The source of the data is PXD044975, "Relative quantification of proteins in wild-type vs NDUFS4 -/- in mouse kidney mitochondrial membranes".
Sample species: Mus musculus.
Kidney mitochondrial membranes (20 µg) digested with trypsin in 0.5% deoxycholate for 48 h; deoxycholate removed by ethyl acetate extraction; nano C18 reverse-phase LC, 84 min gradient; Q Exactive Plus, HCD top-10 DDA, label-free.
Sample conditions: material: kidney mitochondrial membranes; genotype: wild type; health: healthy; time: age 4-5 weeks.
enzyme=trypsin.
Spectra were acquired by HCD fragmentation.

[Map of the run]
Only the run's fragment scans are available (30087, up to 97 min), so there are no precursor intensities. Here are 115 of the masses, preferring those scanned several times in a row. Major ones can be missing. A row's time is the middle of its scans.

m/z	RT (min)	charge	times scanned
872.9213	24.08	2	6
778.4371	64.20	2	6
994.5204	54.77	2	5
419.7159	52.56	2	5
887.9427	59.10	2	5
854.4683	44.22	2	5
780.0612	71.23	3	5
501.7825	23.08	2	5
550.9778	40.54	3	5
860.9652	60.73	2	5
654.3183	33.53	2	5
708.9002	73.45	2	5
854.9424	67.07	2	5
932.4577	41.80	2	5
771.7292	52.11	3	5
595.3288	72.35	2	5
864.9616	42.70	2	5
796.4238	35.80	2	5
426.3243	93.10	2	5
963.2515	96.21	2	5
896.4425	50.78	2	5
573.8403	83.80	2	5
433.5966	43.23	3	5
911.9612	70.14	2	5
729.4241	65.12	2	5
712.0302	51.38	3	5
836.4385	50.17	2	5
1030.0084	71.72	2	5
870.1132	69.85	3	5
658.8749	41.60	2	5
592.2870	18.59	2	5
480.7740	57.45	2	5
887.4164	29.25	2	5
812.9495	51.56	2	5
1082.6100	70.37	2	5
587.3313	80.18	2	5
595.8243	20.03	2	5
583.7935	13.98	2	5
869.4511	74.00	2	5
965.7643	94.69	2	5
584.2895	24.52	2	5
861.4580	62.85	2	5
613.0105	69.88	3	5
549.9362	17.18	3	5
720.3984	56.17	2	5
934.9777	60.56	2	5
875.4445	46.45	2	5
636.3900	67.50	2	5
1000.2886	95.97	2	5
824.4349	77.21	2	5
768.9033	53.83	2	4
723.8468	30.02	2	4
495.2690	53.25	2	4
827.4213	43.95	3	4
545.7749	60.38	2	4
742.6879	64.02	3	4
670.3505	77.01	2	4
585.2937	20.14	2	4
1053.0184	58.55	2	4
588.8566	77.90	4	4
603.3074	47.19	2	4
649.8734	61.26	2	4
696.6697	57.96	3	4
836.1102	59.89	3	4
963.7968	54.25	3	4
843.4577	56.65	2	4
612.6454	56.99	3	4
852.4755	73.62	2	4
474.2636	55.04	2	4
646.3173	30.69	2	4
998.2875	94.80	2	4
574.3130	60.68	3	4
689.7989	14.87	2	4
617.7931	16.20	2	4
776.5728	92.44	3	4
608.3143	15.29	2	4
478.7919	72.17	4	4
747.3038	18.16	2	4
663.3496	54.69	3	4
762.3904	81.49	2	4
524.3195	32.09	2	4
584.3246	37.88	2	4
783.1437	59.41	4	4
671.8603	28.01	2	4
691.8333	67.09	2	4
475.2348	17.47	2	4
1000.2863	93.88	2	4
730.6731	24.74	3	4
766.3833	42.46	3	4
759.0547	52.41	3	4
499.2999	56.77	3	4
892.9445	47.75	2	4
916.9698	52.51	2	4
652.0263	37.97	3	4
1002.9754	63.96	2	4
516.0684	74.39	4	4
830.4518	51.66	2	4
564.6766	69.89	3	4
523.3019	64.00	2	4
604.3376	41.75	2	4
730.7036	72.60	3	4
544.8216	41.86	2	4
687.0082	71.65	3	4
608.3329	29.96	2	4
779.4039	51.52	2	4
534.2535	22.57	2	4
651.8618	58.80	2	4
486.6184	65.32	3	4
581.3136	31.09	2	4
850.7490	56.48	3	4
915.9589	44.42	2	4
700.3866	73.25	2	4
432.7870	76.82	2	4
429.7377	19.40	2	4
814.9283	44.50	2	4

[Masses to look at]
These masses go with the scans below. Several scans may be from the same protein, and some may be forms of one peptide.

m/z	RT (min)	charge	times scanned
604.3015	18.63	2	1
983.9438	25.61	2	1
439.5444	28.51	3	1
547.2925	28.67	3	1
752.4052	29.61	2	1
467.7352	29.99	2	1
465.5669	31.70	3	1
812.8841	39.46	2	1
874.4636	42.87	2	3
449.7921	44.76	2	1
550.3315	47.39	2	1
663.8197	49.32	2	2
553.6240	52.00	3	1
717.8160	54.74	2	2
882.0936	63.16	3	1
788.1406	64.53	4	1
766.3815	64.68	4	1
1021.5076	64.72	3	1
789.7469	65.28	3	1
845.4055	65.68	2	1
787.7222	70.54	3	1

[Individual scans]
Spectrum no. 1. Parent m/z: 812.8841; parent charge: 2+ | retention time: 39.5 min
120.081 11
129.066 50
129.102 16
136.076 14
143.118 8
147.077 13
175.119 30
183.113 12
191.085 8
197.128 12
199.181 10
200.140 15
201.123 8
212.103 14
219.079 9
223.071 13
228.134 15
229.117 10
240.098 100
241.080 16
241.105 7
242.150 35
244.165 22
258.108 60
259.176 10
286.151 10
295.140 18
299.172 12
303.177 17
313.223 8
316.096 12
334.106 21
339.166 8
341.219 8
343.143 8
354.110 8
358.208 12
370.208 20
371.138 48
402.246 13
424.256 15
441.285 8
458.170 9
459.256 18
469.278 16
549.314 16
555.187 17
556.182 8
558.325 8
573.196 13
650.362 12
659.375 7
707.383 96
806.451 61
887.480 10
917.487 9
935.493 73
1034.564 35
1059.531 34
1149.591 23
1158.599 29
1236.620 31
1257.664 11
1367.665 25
Match: EQMSDVEVGTFVQR
Conf.: 0.99
Peak assignments: 175.119 y1 | 303.177 y2 | 402.246 y3 | 549.314 y4 | 650.362 y5 | 707.383 y6 | 806.451 y7 | 935.493 y8 | 1034.564 y9 | 1149.591 y10 | 1236.620 y11 | 1367.665 y12 | 258.108 b2 | 286.151 y2-NH3 | 917.487 y8-H2O | 240.098 b2-H2O | 241.080 b2-NH3 | 371.138 b3-H2O | 458.170 b4-H2O | 573.196 b5-H2O | 191.085 int. MS-CO | 200.140 int. VQ-CO | 201.123 int. VE-CO | 219.079 int. MS | 228.134 int. VQ | 229.117 int. VE | 316.096 int. MSD-H2O | 334.106 int. MSD | 120.081 Imm-F

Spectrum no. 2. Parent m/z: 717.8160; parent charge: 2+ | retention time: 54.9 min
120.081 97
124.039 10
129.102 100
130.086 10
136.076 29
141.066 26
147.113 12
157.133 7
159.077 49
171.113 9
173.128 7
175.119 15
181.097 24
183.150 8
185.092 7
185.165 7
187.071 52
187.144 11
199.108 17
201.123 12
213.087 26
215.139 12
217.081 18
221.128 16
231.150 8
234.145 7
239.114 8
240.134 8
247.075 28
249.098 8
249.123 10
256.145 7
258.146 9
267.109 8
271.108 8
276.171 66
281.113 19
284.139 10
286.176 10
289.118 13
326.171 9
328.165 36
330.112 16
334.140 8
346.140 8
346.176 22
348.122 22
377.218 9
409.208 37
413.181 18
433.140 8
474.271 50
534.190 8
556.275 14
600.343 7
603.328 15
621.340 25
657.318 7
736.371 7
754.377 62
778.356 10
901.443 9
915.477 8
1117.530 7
Match: GEMDTFPTFKFD
Conf.: 0.99
Peak assignments: 281.113 y2 | 409.208 y3 | 556.275 y4 | 657.318 y5 | 754.377 y6 | 901.443 y7 | 1117.530 y9 | 187.071 b2 | 433.140 b4 | 534.190 b5 | 736.371 y6-H2O | 159.077 a2 | 328.165 int. TFP-H2O | 330.112 int. MDT-H2O | 346.176 int. TFP | 348.122 int. MDT | 377.218 int. TFK | 474.271 int. PTFK | 621.340 int. PTFKF | 120.081 Imm-F

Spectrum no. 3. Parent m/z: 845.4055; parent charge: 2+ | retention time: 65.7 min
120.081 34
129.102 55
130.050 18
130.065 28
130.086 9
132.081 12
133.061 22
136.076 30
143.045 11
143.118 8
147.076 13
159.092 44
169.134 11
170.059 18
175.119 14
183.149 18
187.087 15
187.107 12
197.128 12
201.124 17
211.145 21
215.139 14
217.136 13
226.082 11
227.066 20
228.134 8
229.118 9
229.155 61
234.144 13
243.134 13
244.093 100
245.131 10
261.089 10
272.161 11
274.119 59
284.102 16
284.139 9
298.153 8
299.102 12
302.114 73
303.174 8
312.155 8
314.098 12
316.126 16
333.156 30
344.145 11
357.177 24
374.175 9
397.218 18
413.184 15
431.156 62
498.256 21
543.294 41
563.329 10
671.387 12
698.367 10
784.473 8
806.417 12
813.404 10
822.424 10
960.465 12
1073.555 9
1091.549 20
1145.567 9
Match: DQIMELFDSITYSK
Conf.: 0.99
Peak assignments: 234.144 y2 | 498.256 y4 | 698.367 y6 | 813.404 y7 | 960.465 y8 | 1073.555 y9 | 244.093 b2 | 357.177 b3 | 129.102 y1-H2O | 130.086 y1-NH3 | 226.082 b2-H2O | 227.066 b2-NH3 | 374.175 int. IME | 120.081 Imm-F | 136.076 Imm-Y

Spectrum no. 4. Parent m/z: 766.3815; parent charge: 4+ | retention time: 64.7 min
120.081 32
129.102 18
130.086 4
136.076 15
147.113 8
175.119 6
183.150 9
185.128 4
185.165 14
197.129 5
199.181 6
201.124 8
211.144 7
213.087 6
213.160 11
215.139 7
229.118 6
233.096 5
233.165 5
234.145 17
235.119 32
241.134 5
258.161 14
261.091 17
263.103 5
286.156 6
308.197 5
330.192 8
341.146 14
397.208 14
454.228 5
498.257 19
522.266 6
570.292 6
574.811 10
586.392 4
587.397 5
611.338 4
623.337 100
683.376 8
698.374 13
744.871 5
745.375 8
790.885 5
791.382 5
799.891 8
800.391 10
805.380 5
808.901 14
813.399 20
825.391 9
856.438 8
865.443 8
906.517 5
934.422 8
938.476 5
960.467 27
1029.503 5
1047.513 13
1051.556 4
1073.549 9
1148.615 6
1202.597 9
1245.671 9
Compared with scan 3, the neutral mass is about 1372.70 Da heavier. Shared peaks include that scan's y2, y4, y6, y7, y8 and y9.
Match: HPLSSPADEIKTPDQIMELFDSITYSK
Conf.: 0.99
Peak assignments: 147.113 y1 | 234.145 y2 | 397.208 y3 | 498.257 y4 | 611.338 y5 | 698.374 y6 | 813.399 y7 | 960.467 y8 | 1073.549 y9 | 1202.597 y10 | 235.119 b2 | 522.266 b5 | 805.380 b8 | 934.422 b9 | 1047.513 b10 | 744.871 b14(2+) | 808.901 b15(2+) | 865.443 b16(2+) | 129.102 y1-H2O | 130.086 y1-NH3 | 330.192 b3-H2O | 1029.503 b10-H2O | 799.891 b15-H2O(2+) | 800.391 b15-NH3(2+) | 856.438 b16-H2O(2+) | 183.150 int. PL-CO | 197.129 int. IT-H2O | 201.124 int. LS | 211.144 int. PL | 213.087 int. PD | 215.139 int. IT | 233.096 int. ME-CO | 261.091 int. ME | 263.103 int. FD | 341.146 int. PDQ | 454.228 int. PDQI | 120.081 Imm-F | 136.076 Imm-Y | 745.375 b14(2+)+i

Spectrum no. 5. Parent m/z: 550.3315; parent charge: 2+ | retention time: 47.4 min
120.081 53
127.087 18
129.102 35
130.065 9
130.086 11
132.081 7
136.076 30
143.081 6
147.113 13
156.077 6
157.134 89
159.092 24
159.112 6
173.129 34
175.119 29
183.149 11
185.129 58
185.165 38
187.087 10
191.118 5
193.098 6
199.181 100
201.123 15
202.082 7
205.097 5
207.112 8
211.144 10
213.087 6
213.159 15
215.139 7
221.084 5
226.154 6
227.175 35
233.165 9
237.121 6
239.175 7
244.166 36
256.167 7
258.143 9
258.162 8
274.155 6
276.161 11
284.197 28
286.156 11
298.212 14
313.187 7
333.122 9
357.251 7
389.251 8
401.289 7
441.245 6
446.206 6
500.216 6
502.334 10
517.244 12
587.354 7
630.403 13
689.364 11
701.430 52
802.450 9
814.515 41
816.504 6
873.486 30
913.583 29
Match: LIALSNMLPK
Conf.: 0.99
Peak assignments: 147.113 y1 | 244.166 y2 | 357.251 y3 | 689.364 y6 | 802.450 y7 | 873.486 y8 | 227.175 b2 | 298.212 b3 | 129.102 y1-H2O | 130.086 y1-NH3 | 226.154 y2-H2O | 199.181 a2 | 333.122 int. SNM | 446.206 int. LSNM

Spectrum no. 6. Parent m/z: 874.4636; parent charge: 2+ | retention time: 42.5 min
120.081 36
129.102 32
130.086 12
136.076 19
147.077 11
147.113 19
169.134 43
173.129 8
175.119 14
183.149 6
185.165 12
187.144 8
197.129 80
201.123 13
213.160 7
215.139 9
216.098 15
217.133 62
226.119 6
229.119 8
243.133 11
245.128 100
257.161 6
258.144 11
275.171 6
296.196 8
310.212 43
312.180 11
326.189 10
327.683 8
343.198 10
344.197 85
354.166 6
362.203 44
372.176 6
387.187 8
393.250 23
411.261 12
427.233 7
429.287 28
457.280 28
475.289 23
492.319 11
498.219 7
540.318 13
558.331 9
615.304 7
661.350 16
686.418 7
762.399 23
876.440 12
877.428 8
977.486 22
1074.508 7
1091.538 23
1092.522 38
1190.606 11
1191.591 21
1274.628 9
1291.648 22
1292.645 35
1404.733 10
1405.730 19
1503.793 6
Match: FPVITVNTNTGEISQK
Conf.: 0.99
Peak assignments: 147.113 y1 | 275.171 y2 | 362.203 y3 | 475.289 y4 | 661.350 y6 | 762.399 y7 | 876.440 y8 | 977.486 y9 | 1091.538 y10 | 1190.606 y11 | 1291.648 y12 | 1404.733 y13 | 1503.793 y14 | 245.128 b2 | 344.197 b3 | 457.280 b4 | 558.331 b5 | 129.102 y1-H2O | 130.086 y1-NH3 | 257.161 y2-H2O | 258.144 y2-NH3 | 1074.508 y10-NH3 | 1274.628 y12-NH3 | 326.189 b3-H2O | 540.318 b5-H2O | 217.133 a2 | 429.287 a4 | 169.134 int. PV-CO | 173.129 int. TV-CO | 185.165 int. VI-CO | 187.144 int. IT-CO | 197.129 int. PV | 201.123 int. TV | 213.160 int. VI | 215.139 int. IT | 216.098 int. NT | 243.133 int. EI | 310.212 int. PVI | 387.187 int. GEIS | 411.261 int. PVIT | 120.081 Imm-F

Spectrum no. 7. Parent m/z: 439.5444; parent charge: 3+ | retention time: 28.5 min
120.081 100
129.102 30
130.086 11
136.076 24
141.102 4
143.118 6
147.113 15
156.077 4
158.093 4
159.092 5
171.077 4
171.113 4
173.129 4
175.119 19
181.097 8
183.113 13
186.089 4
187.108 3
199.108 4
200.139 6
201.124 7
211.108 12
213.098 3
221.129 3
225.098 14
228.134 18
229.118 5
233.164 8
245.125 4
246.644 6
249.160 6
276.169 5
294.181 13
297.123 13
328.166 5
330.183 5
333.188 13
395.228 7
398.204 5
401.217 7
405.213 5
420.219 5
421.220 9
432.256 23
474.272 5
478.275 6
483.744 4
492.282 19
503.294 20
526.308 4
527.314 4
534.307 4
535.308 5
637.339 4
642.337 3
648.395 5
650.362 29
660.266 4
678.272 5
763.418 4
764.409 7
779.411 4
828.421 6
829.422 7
Match: KGEM[Oxidation]DTFPTFK
Conf.: 0.99
Peak assignments: 147.113 y1 | 294.181 y2 | 395.228 y3 | 492.282 y4 | 246.644 y4(2+) | 678.272 b6 | 129.102 y1-H2O | 130.086 y1-NH3 | 276.169 y2-H2O | 474.272 y4-H2O | 398.204 b4-CH4SO | 660.266 b6-H2O | 120.081 Imm-F

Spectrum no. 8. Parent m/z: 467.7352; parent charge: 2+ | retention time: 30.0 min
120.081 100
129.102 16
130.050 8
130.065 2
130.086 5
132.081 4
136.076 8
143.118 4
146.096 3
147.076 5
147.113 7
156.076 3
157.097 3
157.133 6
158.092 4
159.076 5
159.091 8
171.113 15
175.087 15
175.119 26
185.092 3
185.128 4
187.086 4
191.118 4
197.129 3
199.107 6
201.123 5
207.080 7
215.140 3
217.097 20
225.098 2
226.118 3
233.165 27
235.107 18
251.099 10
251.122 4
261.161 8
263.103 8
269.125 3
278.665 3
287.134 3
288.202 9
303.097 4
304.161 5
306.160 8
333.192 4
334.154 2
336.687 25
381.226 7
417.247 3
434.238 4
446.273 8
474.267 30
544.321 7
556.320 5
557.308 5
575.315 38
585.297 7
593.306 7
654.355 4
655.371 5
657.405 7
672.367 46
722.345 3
Match: FDPTGLER
Conf.: 0.99
Peak assignments: 175.119 y1 | 304.161 y2 | 417.247 y3 | 474.267 y4 | 575.315 y5 | 672.367 y6 | 336.687 y6(2+) | 263.103 b2 | 158.092 y1-NH3 | 287.134 y2-NH3 | 557.308 y5-H2O | 654.355 y6-H2O | 235.107 a2 | 143.118 int. GL-CO | 159.076 int. TG | 171.113 int. GL | 199.107 int. PT | 120.081 Imm-F

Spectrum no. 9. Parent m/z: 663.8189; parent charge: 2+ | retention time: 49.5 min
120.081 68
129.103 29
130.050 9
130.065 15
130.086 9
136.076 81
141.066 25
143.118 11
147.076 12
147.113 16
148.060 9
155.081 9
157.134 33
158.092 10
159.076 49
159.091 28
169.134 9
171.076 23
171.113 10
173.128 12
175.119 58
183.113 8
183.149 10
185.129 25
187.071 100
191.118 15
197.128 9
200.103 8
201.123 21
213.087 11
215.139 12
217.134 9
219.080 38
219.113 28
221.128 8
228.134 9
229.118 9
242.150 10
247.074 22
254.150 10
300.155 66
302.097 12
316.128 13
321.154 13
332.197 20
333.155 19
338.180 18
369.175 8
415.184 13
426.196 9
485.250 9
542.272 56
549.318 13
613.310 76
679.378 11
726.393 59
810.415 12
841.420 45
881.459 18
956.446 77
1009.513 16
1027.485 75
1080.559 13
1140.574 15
Match: GELADDLAGFYR
Conf.: 0.99
Peak assignments: 175.119 y1 | 338.180 y2 | 485.250 y3 | 542.272 y4 | 613.310 y5 | 726.393 y6 | 841.420 y7 | 956.446 y8 | 1027.485 y9 | 1140.574 y10 | 187.071 b2 | 300.155 b3 | 158.092 y1-NH3 | 321.154 y2-NH3 | 159.076 a2 | 157.134 int. LA-CO | 185.129 int. LA | 201.123 int. DL-CO | 229.118 int. DL | 242.150 int. LAG | 302.097 int. ADD | 415.184 int. LADD | 120.081 Imm-F | 136.076 Imm-Y

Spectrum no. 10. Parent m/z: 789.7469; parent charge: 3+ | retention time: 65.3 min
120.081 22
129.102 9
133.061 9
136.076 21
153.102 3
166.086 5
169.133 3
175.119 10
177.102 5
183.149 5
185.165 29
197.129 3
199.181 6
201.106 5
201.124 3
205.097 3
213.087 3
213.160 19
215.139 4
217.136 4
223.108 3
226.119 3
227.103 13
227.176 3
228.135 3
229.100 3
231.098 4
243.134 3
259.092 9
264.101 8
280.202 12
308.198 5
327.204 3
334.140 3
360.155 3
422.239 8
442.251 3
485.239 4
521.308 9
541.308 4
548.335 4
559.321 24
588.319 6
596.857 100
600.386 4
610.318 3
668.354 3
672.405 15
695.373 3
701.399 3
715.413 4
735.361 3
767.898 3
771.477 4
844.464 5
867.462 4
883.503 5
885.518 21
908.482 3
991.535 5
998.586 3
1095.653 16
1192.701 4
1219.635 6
Match: TPEIQVQALTGPNQGITEILMN
Conf.: 0.60
Next best: something else - 0.40
Peak assignments: 133.061 y1 | 264.101 y2 | 668.354 b6 | 867.462 b8 | 360.155 y3-NH3

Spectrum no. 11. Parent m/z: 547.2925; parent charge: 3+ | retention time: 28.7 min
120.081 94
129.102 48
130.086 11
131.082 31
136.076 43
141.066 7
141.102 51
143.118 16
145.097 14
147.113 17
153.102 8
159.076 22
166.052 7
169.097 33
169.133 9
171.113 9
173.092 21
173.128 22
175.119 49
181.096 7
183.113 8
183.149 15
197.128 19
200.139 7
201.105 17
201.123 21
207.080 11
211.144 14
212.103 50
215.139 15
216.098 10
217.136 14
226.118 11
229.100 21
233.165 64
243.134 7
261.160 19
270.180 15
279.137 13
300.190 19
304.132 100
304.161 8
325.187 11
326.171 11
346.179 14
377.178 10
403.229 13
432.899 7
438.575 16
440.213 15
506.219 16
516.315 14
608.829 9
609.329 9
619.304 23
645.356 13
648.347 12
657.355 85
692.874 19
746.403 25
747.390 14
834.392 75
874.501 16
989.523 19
Match: GTPAPNIDKTELVER
Conf.: 0.99
Peak assignments: 175.119 y1 | 304.161 y2 | 403.229 y3 | 516.315 y4 | 645.356 y5 | 746.403 y6 | 874.501 y7 | 989.523 y8 | 608.829 y10(2+) | 657.355 y11(2+) | 692.874 y12(2+) | 159.076 b2 | 648.347 y11-H2O(2+) | 141.066 b2-H2O | 131.082 a2 | 325.187 int. PNI | 440.213 int. PNID | 609.329 y10(2+)+i

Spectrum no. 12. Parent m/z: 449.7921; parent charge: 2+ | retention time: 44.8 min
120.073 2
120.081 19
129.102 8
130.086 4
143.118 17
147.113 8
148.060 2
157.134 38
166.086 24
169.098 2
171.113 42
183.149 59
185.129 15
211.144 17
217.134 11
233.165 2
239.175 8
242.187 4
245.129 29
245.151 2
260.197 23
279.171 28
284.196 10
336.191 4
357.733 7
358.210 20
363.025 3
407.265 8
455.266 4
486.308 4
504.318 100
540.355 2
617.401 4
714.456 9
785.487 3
Match: IAPIPFLK
Conf.: 0.99
Peak assignments: 147.113 y1 | 260.197 y2 | 407.265 y3 | 504.318 y4 | 617.401 y5 | 714.456 y6 | 357.733 y6(2+) | 785.487 y7 | 185.129 b2 | 129.102 y1-H2O | 130.086 y1-NH3 | 242.187 y2-H2O | 486.308 y4-H2O | 157.134 a2 | 169.098 int. AP | 183.149 int. PI-CO | 211.144 int. PI | 217.134 int. PF-CO | 245.129 int. PF | 358.210 int. IPF | 455.266 int. PIPF | 120.081 Imm-F

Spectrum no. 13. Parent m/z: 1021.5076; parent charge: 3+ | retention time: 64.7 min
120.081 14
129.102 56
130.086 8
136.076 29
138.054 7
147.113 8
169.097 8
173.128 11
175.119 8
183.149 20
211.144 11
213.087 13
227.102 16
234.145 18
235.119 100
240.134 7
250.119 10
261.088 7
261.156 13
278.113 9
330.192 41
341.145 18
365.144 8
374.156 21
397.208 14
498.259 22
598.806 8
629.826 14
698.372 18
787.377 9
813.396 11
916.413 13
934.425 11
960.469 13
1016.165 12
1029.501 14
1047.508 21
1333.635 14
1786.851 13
The same neutral mass as scan 4, at another charge and at about the same time. Recurring here: scan 4's b10, y1, y2, y3, y4, y6, y7 and y8.
Match: HPLSSPADEIKTPDQIMELFDSITYSK
Conf.: 0.90
Peak assignments: 147.113 y1 | 234.145 y2 | 397.208 y3 | 498.259 y4 | 698.372 y6 | 813.396 y7 | 960.469 y8 | 1333.635 y11 | 1786.851 y15 | 235.119 b2 | 934.425 b9 | 1047.508 b10 | 129.102 y1-H2O | 130.086 y1-NH3 | 330.192 b3-H2O | 787.377 b8-H2O | 916.413 b9-H2O | 1029.501 b10-H2O | 629.826 b12-H2O(2+) | 169.097 int. PA | 183.149 int. PL-CO | 211.144 int. PL | 213.087 int. PD | 341.145 int. PDQ | 120.081 Imm-F | 136.076 Imm-Y

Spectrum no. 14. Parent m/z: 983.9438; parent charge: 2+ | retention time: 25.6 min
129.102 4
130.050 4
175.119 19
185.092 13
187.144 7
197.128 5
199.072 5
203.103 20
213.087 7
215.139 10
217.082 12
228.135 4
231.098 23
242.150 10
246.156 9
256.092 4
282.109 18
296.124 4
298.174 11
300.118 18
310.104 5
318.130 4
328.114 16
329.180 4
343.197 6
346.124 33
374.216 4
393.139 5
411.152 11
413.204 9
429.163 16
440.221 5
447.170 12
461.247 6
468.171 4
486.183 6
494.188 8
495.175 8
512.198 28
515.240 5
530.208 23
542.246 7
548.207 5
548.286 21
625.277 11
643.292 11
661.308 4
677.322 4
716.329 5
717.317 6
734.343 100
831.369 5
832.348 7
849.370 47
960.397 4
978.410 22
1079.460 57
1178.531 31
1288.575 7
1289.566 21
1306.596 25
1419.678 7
Match: TEDTTIQVTEN[Deamidated]GESSQAR
Conf.: 0.99
Peak assignments: 175.119 y1 | 246.156 y2 | 374.216 y3 | 461.247 y4 | 677.322 y6 | 734.343 y7 | 849.370 y8 | 978.410 y9 | 1079.460 y10 | 1178.531 y11 | 1306.596 y12 | 1419.678 y13 | 231.098 b2 | 346.124 b3 | 447.170 b4 | 661.308 b6 | 716.329 y7-H2O | 717.317 y7-NH3 | 832.348 y8-NH3 | 960.397 y9-H2O | 1288.575 y12-H2O | 1289.566 y12-NH3 | 213.087 b2-H2O | 328.114 b3-H2O | 429.163 b4-H2O | 530.208 b5-H2O | 643.292 b6-H2O | 203.103 a2 | 318.130 a3 | 187.144 int. TI-CO | 197.128 int. TI-H2O | 199.072 int. DT-H2O | 215.139 int. TI | 217.082 int. DT | 228.135 int. QV | 242.150 int. IQ | 329.180 int. QVT | 343.197 int. TIQ

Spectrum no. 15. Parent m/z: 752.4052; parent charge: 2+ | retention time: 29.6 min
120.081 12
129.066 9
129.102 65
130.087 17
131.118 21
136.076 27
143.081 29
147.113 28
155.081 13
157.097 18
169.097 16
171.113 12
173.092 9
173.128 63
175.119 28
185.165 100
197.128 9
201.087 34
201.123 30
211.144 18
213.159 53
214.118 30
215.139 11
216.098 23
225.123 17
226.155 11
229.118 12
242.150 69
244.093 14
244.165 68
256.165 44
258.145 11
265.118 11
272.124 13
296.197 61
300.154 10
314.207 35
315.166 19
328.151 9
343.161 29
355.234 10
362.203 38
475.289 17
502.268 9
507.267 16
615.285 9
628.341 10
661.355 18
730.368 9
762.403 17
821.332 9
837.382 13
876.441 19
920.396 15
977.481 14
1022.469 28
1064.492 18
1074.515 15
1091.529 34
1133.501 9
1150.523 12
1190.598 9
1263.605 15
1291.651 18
Compared with scan 6, this peptide measures about 244.12 Da lighter. Recurring here: that scan's y4, y6, y7, y8, y9, y10, y11 and y12. Shifted by that mass: scan 6's b4 to 213.159 (b2 here), b5 to 314.207 (b3 here).
Match: VITVNTNTGEISQK
Conf.: 0.99
Peak assignments: 147.113 y1 | 362.203 y3 | 475.289 y4 | 661.355 y6 | 762.403 y7 | 876.441 y8 | 977.481 y9 | 1091.529 y10 | 1190.598 y11 | 1291.651 y12 | 213.159 b2 | 314.207 b3 | 129.102 y1-H2O | 130.087 y1-NH3 | 258.145 y2-NH3 | 296.197 b3-H2O | 185.165 a2 | 300.154 int. GEI | 315.166 int. TVN

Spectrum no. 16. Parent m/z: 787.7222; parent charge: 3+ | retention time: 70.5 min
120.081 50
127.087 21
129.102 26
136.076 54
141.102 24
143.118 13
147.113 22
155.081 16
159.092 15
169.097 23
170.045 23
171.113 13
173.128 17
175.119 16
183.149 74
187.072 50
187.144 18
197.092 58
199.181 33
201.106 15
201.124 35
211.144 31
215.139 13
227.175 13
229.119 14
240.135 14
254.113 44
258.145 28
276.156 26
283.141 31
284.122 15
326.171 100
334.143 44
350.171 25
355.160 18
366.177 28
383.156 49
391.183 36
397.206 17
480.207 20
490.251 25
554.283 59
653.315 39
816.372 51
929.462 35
Match: VN[Ammonia-loss]GEPLDLDPGQTLIYYVDEK
Conf.: 0.75
Next best: something else - 0.25
Peak assignments: 147.113 y1 | 276.156 y2 | 391.183 y3 | 490.251 y4 | 653.315 y5 | 816.372 y6 | 929.462 y7 | 197.092 b2 | 254.113 b3 | 383.156 b4 | 480.207 b5 | 129.102 y1-H2O | 258.145 y2-H2O | 169.097 a2 | 355.160 a4 | 283.141 int. PGQ | 284.122 int. GEP | 326.171 int. PLD | 397.206 int. GEPL | 554.283 int. PLDLD | 136.076 Imm-Y

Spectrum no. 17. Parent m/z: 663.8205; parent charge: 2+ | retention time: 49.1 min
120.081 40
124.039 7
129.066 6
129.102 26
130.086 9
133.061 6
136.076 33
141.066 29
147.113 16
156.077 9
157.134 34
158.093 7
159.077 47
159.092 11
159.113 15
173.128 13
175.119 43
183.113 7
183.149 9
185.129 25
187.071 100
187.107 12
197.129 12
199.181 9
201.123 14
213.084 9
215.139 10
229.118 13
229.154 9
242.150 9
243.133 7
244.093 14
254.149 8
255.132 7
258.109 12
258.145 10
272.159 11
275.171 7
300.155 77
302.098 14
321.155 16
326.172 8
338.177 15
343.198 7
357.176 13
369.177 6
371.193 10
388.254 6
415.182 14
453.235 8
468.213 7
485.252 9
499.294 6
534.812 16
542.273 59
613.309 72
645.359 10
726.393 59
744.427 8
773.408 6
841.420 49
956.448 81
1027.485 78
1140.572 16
The same precursor as scan 9 and at about the same time. Recurring here: scan 9's y3, y4, y5, y6, y7, y8, y9 and y10.
Match: GELADDLAGFYR
Conf.: 0.99
Peak assignments: 175.119 y1 | 485.252 y3 | 542.273 y4 | 613.309 y5 | 726.393 y6 | 841.420 y7 | 956.448 y8 | 1027.485 y9 | 1140.572 y10 | 187.071 b2 | 300.155 b3 | 371.193 b4 | 158.093 y1-NH3 | 321.155 y2-NH3 | 468.213 b5-H2O | 159.077 a2 | 272.159 a3 | 343.198 a4 | 129.066 int. AG | 157.134 int. LA-CO | 185.129 int. LA | 201.123 int. DL-CO | 215.139 int. EL-CO | 229.118 int. DL | 242.150 int. LAG | 243.133 int. EL | 302.098 int. ADD | 357.176 int. DLAG | 415.182 int. LADD | 120.081 Imm-F | 136.076 Imm-Y

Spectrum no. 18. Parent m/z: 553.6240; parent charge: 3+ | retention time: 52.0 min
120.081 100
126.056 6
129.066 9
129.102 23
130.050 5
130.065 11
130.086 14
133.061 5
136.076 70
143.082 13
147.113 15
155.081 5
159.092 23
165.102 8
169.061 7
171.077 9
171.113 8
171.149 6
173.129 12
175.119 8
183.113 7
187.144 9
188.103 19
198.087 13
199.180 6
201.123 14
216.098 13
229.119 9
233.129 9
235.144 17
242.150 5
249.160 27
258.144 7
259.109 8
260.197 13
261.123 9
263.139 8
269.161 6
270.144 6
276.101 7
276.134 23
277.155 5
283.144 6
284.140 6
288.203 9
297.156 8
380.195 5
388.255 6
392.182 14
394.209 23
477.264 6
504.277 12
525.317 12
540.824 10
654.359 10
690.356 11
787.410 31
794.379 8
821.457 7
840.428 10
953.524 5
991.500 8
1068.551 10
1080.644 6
Match: NTVYLDLWEHLQK
Conf.: 0.99
Peak assignments: 147.113 y1 | 388.255 y3 | 525.317 y4 | 654.359 y5 | 840.428 y6 | 953.524 y7 | 477.264 y7(2+) | 1068.551 y8 | 216.098 b2 | 129.102 y1-H2O | 130.086 y1-NH3 | 258.144 y2-NH3 | 198.087 b2-H2O | 297.156 b3-H2O | 188.103 a2 | 380.195 int. EHL | 392.182 int. YLD | 136.076 Imm-Y | 159.092 Imm-W

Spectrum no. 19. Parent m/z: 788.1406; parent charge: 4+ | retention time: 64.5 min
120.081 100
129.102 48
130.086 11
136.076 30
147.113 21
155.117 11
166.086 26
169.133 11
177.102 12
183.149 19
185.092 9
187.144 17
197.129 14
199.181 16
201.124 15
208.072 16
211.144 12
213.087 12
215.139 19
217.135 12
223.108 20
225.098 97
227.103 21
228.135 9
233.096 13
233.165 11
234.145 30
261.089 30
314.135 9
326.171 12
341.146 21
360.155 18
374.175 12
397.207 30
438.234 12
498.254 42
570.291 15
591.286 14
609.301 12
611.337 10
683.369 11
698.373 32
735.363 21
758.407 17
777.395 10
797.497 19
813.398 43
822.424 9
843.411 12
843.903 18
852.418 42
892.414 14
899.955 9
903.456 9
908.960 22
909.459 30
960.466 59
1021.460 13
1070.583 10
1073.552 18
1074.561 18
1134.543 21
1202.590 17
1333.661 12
Compared with scan 13, the neutral mass is about 87.03 Da heavier. Shared peaks include that scan's y1, y2, y3, y4, y6, y7 and y8. Moved by the same mass: that scan's b9 to 1021.460 (b10 here), b10 to 1134.543 (b11 here).
Match: SHPLSSPADEIKTPDQIMELFDSITYSK
Conf.: 0.99
Peak assignments: 147.113 y1 | 234.145 y2 | 397.207 y3 | 498.254 y4 | 611.337 y5 | 698.373 y6 | 813.398 y7 | 960.466 y8 | 1073.552 y9 | 1202.590 y10 | 225.098 b2 | 609.301 b6 | 777.395 b8 | 892.414 b9 | 1021.460 b10 | 1134.543 b11 | 852.418 b16(2+) | 908.960 b17(2+) | 129.102 y1-H2O | 130.086 y1-NH3 | 591.286 b6-H2O | 843.411 b16-H2O(2+) | 843.903 b16-NH3(2+) | 899.955 b17-H2O(2+) | 183.149 int. PL-CO | 185.092 int. SP | 187.144 int. IT-CO | 197.129 int. IT-H2O | 201.124 int. LS | 211.144 int. PL | 213.087 int. PD | 215.139 int. IT | 233.096 int. ME-CO | 261.089 int. ME | 314.135 int. TPD | 341.146 int. PDQ | 374.175 int. IME | 120.081 Imm-F | 136.076 Imm-Y | 909.459 b17(2+)+i | 1074.561 y9+i

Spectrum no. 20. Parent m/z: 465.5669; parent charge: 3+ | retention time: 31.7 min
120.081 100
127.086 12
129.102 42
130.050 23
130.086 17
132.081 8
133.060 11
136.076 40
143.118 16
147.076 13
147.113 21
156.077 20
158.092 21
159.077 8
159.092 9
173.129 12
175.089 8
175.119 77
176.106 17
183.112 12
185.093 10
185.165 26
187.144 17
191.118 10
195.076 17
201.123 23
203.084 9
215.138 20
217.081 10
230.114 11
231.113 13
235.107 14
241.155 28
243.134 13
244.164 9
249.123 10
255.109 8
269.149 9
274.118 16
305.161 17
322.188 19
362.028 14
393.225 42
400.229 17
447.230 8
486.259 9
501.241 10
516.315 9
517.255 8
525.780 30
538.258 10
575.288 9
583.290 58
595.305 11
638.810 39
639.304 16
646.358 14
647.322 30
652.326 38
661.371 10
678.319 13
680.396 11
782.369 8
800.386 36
Match: TQDRLEGMAAFR
Conf.: 0.99
Peak assignments: 175.119 y1 | 322.188 y2 | 393.225 y3 | 595.305 y5 | 652.326 y6 | 525.780 y9(2+) | 583.290 y10(2+) | 647.322 y11(2+) | 230.114 b2 | 501.241 b4 | 800.386 b7 | 158.092 y1-NH3 | 305.161 y2-NH3 | 447.230 y4-NH3 | 638.810 y11-NH3(2+) | 175.089 int. MA-CO | 203.084 int. MA | 215.138 int. LE-CO | 243.134 int. LE | 120.081 Imm-F

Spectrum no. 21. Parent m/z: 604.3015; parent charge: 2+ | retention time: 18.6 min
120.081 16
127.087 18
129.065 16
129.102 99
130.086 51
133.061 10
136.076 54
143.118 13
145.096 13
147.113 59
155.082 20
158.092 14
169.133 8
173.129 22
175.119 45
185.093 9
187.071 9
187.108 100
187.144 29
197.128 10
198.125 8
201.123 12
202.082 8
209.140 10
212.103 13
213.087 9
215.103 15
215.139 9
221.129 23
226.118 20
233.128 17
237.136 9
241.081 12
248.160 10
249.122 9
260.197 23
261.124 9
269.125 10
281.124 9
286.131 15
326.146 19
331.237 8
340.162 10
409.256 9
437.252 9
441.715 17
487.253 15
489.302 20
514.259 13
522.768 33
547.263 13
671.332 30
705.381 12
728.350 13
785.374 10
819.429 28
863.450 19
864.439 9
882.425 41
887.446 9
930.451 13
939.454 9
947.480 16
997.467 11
Match: YPQNSETGALK
Conf.: 0.99
Peak assignments: 147.113 y1 | 260.197 y2 | 331.237 y3 | 489.302 y5 | 705.381 y7 | 819.429 y8 | 947.480 y9 | 522.768 y10(2+) | 261.124 b2 | 129.102 y1-H2O | 130.086 y1-NH3 | 930.451 y9-NH3 | 514.259 y10-NH3(2+) | 233.128 a2 | 340.162 int. PQN | 136.076 Imm-Y

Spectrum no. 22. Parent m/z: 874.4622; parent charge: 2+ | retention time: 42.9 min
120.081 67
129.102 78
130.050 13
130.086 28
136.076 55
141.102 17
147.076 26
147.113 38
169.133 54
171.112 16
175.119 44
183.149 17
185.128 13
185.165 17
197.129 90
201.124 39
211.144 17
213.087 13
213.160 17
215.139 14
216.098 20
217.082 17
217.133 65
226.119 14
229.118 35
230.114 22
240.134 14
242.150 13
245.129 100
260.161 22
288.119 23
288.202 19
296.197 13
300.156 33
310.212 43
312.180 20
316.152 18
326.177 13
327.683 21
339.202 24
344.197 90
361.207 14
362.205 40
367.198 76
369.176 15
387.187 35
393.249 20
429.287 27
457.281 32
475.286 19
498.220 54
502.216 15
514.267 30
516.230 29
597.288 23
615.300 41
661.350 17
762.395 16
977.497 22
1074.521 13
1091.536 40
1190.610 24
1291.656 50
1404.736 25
Same precursor as scan 6 and at about the same time. Recurring here: that scan's y4, y6, y7, y9, y10, y11, y12 and y13.
Match: FPVITVNTNTGEISQK
Conf.: 0.99
Peak assignments: 147.113 y1 | 362.205 y3 | 475.286 y4 | 661.350 y6 | 762.395 y7 | 977.497 y9 | 1091.536 y10 | 1190.610 y11 | 1291.656 y12 | 1404.736 y13 | 245.129 b2 | 344.197 b3 | 457.281 b4 | 129.102 y1-H2O | 130.086 y1-NH3 | 1074.521 y10-NH3 | 217.133 a2 | 429.287 a4 | 288.119 int. TGE | 300.156 int. GEI | 310.212 int. PVI | 387.187 int. GEIS | 120.081 Imm-F

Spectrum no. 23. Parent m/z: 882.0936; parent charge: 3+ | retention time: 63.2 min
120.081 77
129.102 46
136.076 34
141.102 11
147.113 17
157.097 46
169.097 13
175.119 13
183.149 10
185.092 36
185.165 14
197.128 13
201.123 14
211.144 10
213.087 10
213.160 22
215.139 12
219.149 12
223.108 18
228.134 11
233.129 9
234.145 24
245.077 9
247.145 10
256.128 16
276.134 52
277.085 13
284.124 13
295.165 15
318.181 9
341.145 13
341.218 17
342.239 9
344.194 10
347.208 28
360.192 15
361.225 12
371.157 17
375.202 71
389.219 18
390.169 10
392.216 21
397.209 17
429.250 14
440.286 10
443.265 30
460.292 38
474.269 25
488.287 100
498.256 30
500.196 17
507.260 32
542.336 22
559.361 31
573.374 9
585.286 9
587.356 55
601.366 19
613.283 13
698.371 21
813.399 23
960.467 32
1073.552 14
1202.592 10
Compared with scan 4, this peptide measures about 418.24 Da lighter. Recurring here: that scan's y2, y3, y4, y6, y7, y8, y9 and y10.
Match: SPADEIKTPDQIM[Oxidation]ELFDSITYSK
Conf.: 0.99
Peak assignments: 147.113 y1 | 234.145 y2 | 397.209 y3 | 498.256 y4 | 698.371 y6 | 813.399 y7 | 960.467 y8 | 1073.552 y9 | 1202.592 y10 | 185.092 b2 | 256.128 b3 | 371.157 b4 | 500.196 b5 | 613.283 b6 | 129.102 y1-H2O | 157.097 a2 | 228.134 a3 | 585.286 a6 | 284.124 int. PAD | 341.145 int. PDQ | 390.169 int. IM[Oxidation]E | 440.286 int. IKTP | 120.081 Imm-F | 136.076 Imm-Y

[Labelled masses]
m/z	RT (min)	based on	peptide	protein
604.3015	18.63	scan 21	YPQNSETGALK	Ap2m1
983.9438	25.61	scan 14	TEDTTIQVTEN[Deamidated]GESSQAR	Umod
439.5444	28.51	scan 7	KGEM[Oxidation]DTFPTFK	Atp5pf
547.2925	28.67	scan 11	GTPAPNIDKTELVER	Anpep
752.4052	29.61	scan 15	VITVNTNTGEISQK	Anpep
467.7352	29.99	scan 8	FDPTGLER	Atad3a
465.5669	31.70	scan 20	TQDRLEGMAAFR	Echdc2
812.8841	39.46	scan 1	EQMSDVEVGTFVQR	Echdc2
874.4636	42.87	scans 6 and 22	FPVITVNTNTGEISQK	Anpep
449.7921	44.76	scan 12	IAPIPFLK	Anpep
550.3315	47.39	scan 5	LIALSNMLPK	Anpep
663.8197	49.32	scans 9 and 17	GELADDLAGFYR	Anpep
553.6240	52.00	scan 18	NTVYLDLWEHLQK	Anpep
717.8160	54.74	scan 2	GEMDTFPTFKFD	Atp5pf
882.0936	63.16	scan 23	SPADEIKTPDQIM[Oxidation]ELFDSITYSK	Anpep
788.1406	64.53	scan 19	SHPLSSPADEIKTPDQIMELFDSITYSK	Anpep
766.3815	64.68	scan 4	HPLSSPADEIKTPDQIMELFDSITYSK	Anpep
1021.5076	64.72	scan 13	HPLSSPADEIKTPDQIMELFDSITYSK	Anpep
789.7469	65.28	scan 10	TPEIQVQALTGPNQGITEILMN (uncertain)	Echdc2, if the peptide is right
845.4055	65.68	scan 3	DQIMELFDSITYSK	Anpep
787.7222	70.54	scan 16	VN[Ammonia-loss]GEPLDLDPGQTLIYYVDEK (uncertain)	Epcam, if the peptide is right

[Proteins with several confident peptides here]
- Scans 1 and 20: 2 peptides of Enoyl-CoA hydratase domain-containing protein 2, mitochondrial (Echdc2, Q3TLP5). These scans cover residues 104-117 and 275-286 of its 296 residues. Scan 10 may belong here too.
- Scans 2 and 7: 2 peptides of ATP synthase peripheral stalk subunit F6, mitochondrial (Atp5pf, P97450). These scans cover residues 84-96 of its 108 residues.
- Scans 3, 4, 5, 6, 9, 11, 12, 13, 15, 17, 18, 19, 22 and 23: 11 peptides of Aminopeptidase N (Anpep, P97449). These scans cover residues 144-158, 184-195, 243-252, 451-478, 510-522, 549-564 and 585-592 of its 966 residues.